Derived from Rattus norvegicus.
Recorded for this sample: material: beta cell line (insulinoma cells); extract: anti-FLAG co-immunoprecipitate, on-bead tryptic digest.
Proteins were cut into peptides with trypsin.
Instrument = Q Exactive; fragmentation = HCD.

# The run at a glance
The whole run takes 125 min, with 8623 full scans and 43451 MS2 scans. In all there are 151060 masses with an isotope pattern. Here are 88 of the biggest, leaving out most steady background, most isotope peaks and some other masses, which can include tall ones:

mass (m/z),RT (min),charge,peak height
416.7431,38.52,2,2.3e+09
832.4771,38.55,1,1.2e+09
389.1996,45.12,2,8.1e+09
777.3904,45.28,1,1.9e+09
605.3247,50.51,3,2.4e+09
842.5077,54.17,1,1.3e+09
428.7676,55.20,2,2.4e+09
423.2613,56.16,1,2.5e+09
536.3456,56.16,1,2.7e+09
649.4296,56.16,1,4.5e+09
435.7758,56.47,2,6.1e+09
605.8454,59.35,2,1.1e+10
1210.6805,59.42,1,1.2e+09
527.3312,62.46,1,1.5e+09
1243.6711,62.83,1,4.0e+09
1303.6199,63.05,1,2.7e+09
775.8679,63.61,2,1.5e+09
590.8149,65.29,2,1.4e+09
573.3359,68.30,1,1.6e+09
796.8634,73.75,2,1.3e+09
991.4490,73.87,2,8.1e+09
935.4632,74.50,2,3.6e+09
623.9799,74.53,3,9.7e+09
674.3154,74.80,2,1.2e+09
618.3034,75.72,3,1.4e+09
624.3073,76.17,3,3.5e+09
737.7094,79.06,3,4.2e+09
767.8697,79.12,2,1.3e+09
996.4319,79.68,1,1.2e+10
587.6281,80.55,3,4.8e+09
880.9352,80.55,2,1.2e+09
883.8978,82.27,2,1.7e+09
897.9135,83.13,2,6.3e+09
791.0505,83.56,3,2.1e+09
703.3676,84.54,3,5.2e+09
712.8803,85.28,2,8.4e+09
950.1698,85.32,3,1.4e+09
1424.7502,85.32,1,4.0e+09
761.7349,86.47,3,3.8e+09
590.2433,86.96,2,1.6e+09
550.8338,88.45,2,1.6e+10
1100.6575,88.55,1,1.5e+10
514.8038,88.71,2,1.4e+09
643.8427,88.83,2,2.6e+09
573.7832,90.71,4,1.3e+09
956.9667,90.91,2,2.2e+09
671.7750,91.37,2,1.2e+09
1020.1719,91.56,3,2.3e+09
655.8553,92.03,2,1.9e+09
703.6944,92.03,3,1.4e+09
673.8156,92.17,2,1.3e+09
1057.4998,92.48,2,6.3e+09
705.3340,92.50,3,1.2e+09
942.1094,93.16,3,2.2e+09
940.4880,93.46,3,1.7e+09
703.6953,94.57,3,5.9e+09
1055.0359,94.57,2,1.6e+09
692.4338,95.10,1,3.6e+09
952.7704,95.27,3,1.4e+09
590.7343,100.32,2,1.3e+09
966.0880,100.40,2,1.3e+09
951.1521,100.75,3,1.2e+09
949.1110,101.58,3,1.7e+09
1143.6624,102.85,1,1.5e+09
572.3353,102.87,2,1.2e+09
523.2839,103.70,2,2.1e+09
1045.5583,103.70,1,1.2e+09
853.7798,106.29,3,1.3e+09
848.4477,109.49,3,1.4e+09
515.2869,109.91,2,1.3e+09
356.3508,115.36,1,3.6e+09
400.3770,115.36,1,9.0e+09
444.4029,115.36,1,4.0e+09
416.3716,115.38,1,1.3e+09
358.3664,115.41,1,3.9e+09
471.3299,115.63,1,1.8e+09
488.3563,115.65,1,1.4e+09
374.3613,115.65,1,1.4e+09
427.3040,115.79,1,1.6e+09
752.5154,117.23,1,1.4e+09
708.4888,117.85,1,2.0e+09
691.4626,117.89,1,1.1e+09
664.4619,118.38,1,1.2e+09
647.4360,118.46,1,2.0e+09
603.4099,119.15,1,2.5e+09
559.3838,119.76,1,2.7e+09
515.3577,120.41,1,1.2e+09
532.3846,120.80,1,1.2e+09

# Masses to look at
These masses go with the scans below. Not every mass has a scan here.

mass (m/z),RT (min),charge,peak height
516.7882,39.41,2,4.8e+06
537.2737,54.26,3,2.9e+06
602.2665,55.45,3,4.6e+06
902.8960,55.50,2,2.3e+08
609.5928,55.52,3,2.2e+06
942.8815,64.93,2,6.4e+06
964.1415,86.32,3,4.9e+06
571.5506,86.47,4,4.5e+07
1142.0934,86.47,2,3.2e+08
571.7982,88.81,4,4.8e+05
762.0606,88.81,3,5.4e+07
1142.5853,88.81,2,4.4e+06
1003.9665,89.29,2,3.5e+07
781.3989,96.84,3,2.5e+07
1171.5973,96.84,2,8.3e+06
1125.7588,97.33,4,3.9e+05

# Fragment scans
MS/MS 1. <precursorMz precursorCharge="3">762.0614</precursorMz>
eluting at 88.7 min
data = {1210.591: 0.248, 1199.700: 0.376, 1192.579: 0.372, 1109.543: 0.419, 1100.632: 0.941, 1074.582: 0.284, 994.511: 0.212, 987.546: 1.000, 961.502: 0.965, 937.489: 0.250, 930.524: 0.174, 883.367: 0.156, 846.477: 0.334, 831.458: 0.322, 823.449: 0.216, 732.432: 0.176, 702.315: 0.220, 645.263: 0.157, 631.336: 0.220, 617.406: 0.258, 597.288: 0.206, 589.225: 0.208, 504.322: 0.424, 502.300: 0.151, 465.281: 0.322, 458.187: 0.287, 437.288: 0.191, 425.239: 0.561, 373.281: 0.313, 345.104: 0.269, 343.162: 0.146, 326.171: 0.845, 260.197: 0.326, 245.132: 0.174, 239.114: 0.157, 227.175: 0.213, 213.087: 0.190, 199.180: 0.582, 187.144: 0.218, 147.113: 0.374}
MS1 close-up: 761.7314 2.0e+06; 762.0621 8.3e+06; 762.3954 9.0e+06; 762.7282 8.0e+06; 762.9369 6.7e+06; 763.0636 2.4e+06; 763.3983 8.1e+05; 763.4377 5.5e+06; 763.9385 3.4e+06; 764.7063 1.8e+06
Suggested sequence: IITHPNFNGN(deam)TLDNDIMLIK
Estimated probability: 95%
Peak labels: 147.113 = y1+; 260.197 = y2+; 373.281 = y3+; 187.144 = y3++; 504.322 = y4+; 617.406 = y5+; 732.432 = y6+; 846.477 = y7+; 961.502 = y8+; 1074.582 = y9+; 227.175 = b2+; 465.281 = b4+; 823.449 = b7+; 937.489 = b8+; 994.511 = b9+; 1109.543 = b10+; 1210.591 = b11+; 1192.579 = b11-H2O+; 597.288 = b11-NH3++; 199.180 = a2+; 437.288 = a4+; 239.114 = internal TH; 245.132 = internal IM; 343.162 = internal LDN; 345.104 = internal DND; 458.187 = internal LDND; 645.263 = internal PNFNGN(deam)

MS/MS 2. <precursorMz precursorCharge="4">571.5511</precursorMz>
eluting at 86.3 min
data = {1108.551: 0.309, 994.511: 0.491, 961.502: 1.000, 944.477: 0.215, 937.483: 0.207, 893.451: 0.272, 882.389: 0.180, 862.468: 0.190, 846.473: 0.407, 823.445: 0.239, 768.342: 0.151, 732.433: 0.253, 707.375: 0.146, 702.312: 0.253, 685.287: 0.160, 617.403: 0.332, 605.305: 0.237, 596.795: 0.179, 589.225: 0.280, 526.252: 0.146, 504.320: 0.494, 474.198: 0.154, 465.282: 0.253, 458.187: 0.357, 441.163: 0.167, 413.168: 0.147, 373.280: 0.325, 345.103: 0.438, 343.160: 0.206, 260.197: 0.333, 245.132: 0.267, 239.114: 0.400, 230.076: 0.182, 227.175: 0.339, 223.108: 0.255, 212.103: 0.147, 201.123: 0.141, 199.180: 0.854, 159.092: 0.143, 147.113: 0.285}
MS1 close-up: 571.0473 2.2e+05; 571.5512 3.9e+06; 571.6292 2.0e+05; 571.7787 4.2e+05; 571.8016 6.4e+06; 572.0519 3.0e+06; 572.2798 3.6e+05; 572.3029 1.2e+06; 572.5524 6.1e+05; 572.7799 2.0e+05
Relative to scan 1, this peptide measures about 0.99 Da lighter. Recurring here: that scan's y1+, y2+, y3+, y4+, y5+, y6+, y7+ and y8+. Shifted by that mass: that scan's b10+ to 1108.551.
Suggested sequence: IITHPNFNGNTLDNDIMLIK
Estimated probability: 99%
Peak labels: 147.113 = y1+; 260.197 = y2+; 373.280 = y3+; 504.320 = y4+; 617.403 = y5+; 732.433 = y6+; 846.473 = y7+; 961.502 = y8+; 227.175 = b2+; 465.282 = b4+; 823.445 = b7+; 937.483 = b8+; 994.511 = b9+; 1108.551 = b10+; 605.305 = b11++; 944.477 = y8-NH3+; 596.795 = b11-NH3++; 199.180 = a2+; 212.103 = internal PN; 230.076 = internal DN; 239.114 = internal TH; 245.132 = internal IM; 343.160 = internal LDN; 345.103 = internal DND; 458.187 = internal LDND; 474.198 = internal NDIM

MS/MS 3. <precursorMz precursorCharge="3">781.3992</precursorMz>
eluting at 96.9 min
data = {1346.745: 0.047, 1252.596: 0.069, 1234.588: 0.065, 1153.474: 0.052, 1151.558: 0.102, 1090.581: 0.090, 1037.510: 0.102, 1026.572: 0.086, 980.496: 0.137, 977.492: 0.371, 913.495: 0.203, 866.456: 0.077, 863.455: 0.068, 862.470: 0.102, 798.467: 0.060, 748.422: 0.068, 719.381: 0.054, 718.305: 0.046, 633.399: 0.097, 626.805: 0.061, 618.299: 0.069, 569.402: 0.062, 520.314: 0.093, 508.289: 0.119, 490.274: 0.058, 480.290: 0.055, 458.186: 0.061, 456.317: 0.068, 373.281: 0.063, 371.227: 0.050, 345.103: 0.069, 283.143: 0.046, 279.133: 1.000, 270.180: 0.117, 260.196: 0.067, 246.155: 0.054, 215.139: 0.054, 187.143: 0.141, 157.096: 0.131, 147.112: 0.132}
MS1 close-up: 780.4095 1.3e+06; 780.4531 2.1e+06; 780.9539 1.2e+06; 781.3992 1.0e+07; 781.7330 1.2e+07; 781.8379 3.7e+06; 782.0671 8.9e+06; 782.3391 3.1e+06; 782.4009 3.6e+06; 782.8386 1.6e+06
Against scan 2, this peptide measures about 59.00 Da heavier. Shared peaks include scan 2's y1+, y2+ and y3+.
Suggested sequence: (carb)-IITHPNFNGNTLDNDIM(ox)LIK
Estimated probability: 90%
Peak labels: 147.112 = y1+; 260.196 = y2+; 373.281 = y3+; 187.143 = y3++; 520.314 = y4+; 633.399 = y5+; 748.422 = y6+; 862.470 = y7+; 977.492 = y8+; 1090.581 = y9+; 157.096 = b1+; 270.180 = b2+; 371.227 = b3+; 508.289 = b4+; 719.381 = b6+; 866.456 = b7+; 980.496 = b8+; 1037.510 = b9+; 1151.558 = b10+; 1252.596 = b11+; 626.805 = b11++; 456.317 = y4-CH4SO+; 569.402 = y5-CH4SO+; 798.467 = y7-CH4SO+; 913.495 = y8-CH4SO+; 490.274 = b4-H2O+; 1234.588 = b11-H2O+; 618.299 = b11-NH3++; 480.290 = a4+; 215.139 = internal IT; 345.103 = internal DND; 458.186 = internal LDND

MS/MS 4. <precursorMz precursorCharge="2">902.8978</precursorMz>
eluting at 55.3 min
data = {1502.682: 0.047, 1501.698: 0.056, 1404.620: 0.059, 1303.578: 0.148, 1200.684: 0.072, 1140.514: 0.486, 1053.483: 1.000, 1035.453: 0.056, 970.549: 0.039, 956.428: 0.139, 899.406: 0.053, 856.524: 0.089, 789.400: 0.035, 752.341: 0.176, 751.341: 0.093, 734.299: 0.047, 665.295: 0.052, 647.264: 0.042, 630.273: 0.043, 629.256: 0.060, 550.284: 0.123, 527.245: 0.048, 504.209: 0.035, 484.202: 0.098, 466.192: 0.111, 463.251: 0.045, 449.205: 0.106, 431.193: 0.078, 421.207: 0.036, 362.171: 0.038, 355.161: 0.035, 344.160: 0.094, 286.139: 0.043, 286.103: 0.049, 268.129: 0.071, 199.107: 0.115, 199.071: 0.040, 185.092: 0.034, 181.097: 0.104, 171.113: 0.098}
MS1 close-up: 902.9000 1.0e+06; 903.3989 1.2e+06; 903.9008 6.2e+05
Suggested sequence: ESSPTYSPGFSDSTSGAK
Estimated probability: 99%
Peak labels: 463.251 = y5+; 550.284 = y6+; 752.341 = y8+; 899.406 = y9+; 956.428 = y10+; 1053.483 = y11+; 527.245 = y11++; 1140.514 = y12+; 1303.578 = y13+; 1404.620 = y14+; 751.341 = y15++; 199.071 = b2-H2O+; 286.103 = b3-H2O+; 484.202 = b5-H2O+; 647.264 = b6-H2O+; 734.299 = b7-H2O+; 171.113 = internal PT-CO; 181.097 = internal PT-H2O; 185.092 = internal SP; 199.107 = internal PT; 268.129 = internal SPT-H2O; 286.139 = internal SPT; 344.160 = internal PTY-H2O; 362.171 = internal PTY; 449.205 = internal SPTY; 504.209 = internal PGFSD

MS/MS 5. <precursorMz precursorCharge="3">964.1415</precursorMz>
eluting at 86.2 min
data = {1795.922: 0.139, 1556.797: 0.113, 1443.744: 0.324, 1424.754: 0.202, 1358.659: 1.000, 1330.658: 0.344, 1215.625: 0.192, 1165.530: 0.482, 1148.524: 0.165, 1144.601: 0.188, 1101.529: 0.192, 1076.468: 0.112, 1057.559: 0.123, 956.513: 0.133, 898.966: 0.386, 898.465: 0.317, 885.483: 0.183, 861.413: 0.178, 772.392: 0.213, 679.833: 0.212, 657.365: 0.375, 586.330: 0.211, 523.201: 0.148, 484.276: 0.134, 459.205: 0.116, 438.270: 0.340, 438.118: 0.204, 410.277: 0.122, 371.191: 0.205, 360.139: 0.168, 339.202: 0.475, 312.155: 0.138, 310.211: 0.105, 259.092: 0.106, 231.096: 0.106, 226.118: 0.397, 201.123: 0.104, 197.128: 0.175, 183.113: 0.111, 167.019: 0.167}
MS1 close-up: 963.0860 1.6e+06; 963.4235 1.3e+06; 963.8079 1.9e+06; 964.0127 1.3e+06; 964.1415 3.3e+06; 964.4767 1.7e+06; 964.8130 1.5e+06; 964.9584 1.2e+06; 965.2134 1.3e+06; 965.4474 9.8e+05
Suggested sequence: VTEEYEETIPQLVPIGETPDKENMK isolated at M+1
Estimated probability: 90%
Peak labels: 861.413 = y7+; 1148.524 = y10+; 1358.659 = y12+; 679.833 = y12++; 1795.922 = y16+; 898.465 = y16++; 201.123 = b2+; 459.205 = b4+; 183.113 = b2-H2O+; 312.155 = b3-H2O+; 1076.468 = b9-H2O+; 310.211 = internal LVP; 339.202 = internal IPQ; 360.139 = internal TEE; 438.270 = internal PQLV; 523.201 = internal TEEY; 898.966 = y16++ isotope

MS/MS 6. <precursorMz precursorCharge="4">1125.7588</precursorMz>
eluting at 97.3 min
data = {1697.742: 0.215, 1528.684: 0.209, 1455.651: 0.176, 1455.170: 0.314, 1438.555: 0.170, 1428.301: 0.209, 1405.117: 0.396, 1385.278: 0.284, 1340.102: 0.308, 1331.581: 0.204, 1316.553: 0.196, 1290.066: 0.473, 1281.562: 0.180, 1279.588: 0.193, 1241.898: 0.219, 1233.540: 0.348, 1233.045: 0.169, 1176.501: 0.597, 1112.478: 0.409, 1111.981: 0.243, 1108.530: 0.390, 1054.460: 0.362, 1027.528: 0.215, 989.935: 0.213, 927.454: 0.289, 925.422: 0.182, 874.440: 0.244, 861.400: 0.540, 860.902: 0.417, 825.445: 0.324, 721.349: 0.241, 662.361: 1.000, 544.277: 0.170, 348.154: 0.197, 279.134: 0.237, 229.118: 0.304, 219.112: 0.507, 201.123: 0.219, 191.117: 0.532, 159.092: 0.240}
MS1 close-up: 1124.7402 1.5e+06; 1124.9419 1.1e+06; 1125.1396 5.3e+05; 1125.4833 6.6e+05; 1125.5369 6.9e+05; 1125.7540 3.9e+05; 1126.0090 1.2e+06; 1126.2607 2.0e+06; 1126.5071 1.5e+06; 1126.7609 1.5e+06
Suggested sequence: FAESTEISELSHNFVMVNLEDEEEPRDEDFSPDGGYIPR
Estimated probability: 90%
Peak labels: 662.361 = y6+; 874.440 = y8+; 1108.530 = y10+; 860.902 = y15++; 925.422 = y16++; 989.935 = y17++; 1054.460 = y18++; 1111.981 = y19++; 1176.501 = y20++; 1233.045 = y21++; 1290.066 = y22++; 1405.117 = y24++; 219.112 = b2+; 348.154 = b3+; 1241.898 = b32+++; 1281.562 = y22-NH3++; 191.117 = a2+; 201.123 = internal IS; 861.400 = y15++ isotope; 1112.478 = y19++ isotope; 1233.540 = y21++ isotope

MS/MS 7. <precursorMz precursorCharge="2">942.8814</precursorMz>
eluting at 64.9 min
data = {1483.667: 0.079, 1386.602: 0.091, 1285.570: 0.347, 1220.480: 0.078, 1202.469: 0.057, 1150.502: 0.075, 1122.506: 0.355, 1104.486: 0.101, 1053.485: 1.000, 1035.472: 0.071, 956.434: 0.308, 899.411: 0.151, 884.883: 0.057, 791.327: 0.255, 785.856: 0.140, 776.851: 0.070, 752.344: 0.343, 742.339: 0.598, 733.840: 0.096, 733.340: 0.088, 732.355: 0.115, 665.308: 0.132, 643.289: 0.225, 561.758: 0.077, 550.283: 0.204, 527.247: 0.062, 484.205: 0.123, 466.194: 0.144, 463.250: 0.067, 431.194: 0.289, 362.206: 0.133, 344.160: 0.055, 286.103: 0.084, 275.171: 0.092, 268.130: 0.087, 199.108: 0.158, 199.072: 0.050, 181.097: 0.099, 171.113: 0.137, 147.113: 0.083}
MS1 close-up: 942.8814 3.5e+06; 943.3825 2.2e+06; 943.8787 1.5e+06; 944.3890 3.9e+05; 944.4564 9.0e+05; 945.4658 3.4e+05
Relative to scan 4, this peptide measures about 79.97 Da heavier. Shared peaks include scan 4's y5+, y6+, y8+, y9+, y10+, y11+ and y11++. Moved by the same mass, divided by the ion's charge: scan 4's y12+ to 1220.480, y15++ to 791.327.
Suggested sequence: ESSPTYS(ph)PGFSDSTSGAK
Estimated probability: 99%
Peak labels: 147.113 = y1+; 275.171 = y3+; 362.206 = y4+; 463.250 = y5+; 550.283 = y6+; 665.308 = y7+; 752.344 = y8+; 899.411 = y9+; 956.434 = y10+; 1053.485 = y11+; 527.247 = y11++; 1220.480 = y12+; 791.327 = y15++; 1035.472 = y11-H2O+; 1122.506 = y12-H3PO4+; 1202.469 = y12-H2O+; 561.758 = y12-H3PO4++; 1285.570 = y13-H3PO4+; 643.289 = y13-H3PO4++; 1386.602 = y14-H3PO4+; 1483.667 = y15-H3PO4+; 742.339 = y15-H3PO4++; 785.856 = y16-H3PO4++; 199.072 = b2-H2O+; 286.103 = b3-H2O+; 484.205 = b5-H2O+; 171.113 = internal PT-CO; 181.097 = internal PT-H2O; 199.108 = internal PT

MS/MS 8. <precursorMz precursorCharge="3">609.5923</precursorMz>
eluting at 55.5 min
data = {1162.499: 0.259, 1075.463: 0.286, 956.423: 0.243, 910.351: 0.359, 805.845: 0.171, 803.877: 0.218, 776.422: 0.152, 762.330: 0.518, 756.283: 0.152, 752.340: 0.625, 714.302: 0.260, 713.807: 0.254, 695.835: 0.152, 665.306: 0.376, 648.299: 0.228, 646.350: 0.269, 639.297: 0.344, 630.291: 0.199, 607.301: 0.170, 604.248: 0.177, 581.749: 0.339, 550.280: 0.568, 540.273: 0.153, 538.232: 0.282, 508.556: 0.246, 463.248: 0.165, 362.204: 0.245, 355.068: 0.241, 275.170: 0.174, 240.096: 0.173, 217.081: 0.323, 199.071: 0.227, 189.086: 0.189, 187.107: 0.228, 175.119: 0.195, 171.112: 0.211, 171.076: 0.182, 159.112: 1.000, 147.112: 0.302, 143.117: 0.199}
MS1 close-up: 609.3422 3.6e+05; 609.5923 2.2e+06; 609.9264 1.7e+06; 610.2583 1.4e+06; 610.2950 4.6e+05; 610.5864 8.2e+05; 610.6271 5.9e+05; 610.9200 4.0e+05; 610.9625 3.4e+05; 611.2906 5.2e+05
Suggested sequence: unassigned

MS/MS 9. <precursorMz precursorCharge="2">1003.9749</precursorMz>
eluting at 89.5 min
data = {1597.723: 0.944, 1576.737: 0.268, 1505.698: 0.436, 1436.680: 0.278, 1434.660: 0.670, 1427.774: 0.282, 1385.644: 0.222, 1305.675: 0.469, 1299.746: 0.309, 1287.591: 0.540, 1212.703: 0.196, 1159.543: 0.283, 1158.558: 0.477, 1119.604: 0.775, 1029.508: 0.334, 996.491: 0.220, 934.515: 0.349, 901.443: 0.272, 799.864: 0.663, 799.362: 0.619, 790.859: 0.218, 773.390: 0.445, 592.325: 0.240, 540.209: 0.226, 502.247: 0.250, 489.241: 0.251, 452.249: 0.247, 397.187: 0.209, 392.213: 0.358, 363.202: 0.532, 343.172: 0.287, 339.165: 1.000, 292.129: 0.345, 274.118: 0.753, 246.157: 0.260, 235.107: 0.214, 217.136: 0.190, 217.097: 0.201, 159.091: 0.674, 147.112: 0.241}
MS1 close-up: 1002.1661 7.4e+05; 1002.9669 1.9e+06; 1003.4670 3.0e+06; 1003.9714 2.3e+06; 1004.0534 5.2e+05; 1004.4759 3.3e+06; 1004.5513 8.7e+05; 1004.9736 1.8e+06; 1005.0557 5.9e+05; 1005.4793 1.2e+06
Suggested sequence: MLWAAFEEQQGNINEAR
Estimated probability: 99%
Peak labels: 246.157 = y2+; 489.241 = y4+; 773.390 = y7+; 901.443 = y8+; 1029.508 = y9+; 1158.558 = y10+; 1287.591 = y11+; 1434.660 = y12+; 1505.698 = y13+; 1576.737 = y14+; 502.247 = b4+; 217.136 = a2+; 159.091 = imm. W

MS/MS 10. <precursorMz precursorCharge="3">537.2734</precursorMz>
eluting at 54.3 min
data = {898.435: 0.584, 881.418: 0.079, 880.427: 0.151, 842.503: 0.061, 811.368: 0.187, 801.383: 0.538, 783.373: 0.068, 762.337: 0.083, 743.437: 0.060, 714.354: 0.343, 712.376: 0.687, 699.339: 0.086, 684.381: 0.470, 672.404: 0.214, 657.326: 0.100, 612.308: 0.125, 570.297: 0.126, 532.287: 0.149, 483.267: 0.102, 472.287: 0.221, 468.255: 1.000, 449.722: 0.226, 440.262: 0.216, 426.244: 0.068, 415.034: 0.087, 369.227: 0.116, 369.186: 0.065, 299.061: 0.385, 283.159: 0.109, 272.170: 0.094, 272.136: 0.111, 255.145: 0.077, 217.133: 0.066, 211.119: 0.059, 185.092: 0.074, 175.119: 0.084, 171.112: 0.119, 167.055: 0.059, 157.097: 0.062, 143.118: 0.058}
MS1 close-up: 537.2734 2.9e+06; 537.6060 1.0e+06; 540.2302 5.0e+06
Suggested sequence: RDPVPFPSGSSGPGPR
Estimated probability: 99%
Peak labels: 175.119 = y1+; 272.170 = y2+; 426.244 = y4+; 483.267 = y5+; 570.297 = y6+; 657.326 = y7+; 714.354 = y8+; 801.383 = y9+; 898.435 = y10+; 449.722 = y10++; 272.136 = b2+; 369.186 = b3+; 468.255 = b4+; 283.159 = b5++; 712.376 = b6+; 255.145 = y2-NH3+; 783.373 = y9-H2O+; 880.427 = y10-H2O+; 881.418 = y10-NH3+; 612.308 = y13-H2O++; 440.262 = a4+; 684.381 = a6+; 157.097 = internal PS-CO; 185.092 = internal PS

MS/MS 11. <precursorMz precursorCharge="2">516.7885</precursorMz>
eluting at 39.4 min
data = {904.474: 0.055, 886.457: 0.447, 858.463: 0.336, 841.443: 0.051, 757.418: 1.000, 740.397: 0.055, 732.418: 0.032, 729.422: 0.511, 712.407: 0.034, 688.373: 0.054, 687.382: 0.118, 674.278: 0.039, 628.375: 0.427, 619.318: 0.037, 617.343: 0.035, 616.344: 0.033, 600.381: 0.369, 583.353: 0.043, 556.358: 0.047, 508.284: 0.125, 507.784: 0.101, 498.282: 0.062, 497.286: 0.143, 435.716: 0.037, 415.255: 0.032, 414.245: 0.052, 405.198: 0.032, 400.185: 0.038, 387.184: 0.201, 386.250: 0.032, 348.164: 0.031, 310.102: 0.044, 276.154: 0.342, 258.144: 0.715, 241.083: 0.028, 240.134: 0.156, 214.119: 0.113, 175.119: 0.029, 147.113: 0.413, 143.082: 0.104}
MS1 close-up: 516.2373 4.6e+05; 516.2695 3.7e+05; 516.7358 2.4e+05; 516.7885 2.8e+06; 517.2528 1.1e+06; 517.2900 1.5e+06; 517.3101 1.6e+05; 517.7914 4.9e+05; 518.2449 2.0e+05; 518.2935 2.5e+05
Suggested sequence: RGSLTLEEK
Estimated probability: 98%
Peak labels: 147.113 = y1+; 276.154 = y2+; 405.198 = y3+; 732.418 = y6+; 414.245 = b4+; 628.375 = b6+; 757.418 = b7+; 886.457 = b8+; 258.144 = y2-H2O+; 387.184 = y3-H2O+; 858.463 = y8-H2O+; 497.286 = b5-H2O+; 740.397 = b7-NH3+; 386.250 = a4+; 600.381 = a6+; 729.422 = a7+; 507.784 = prec-H2O++; 415.255 = internal SLTL; 508.284 = prec-H2O++ isotope

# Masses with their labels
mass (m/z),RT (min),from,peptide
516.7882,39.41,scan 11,RGSLTLEEK
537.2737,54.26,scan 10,RDPVPFPSGSSGPGPR
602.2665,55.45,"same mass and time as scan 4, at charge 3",ESSPTYSPGFSDSTSGAK
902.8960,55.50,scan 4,ESSPTYSPGFSDSTSGAK
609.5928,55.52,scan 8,no label
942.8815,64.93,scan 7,ESSPTYS(ph)PGFSDSTSGAK
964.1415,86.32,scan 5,VTEEYEETIPQLVPIGETPDKENMK isolated at M+1
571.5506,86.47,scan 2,IITHPNFNGNTLDNDIMLIK
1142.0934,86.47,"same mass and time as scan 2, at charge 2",IITHPNFNGNTLDNDIMLIK
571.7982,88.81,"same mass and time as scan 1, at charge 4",IITHPNFNGN(deam)TLDNDIMLIK
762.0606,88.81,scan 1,IITHPNFNGN(deam)TLDNDIMLIK
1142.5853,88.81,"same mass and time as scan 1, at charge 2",IITHPNFNGN(deam)TLDNDIMLIK
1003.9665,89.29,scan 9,MLWAAFEEQQGNINEAR
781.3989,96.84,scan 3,(carb)-IITHPNFNGNTLDNDIM(ox)LIK
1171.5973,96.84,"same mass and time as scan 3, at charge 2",(carb)-IITHPNFNGNTLDNDIM(ox)LIK
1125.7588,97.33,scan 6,FAESTEISELSHNFVMVNLEDEEEPRDEDFSPDGGYIPR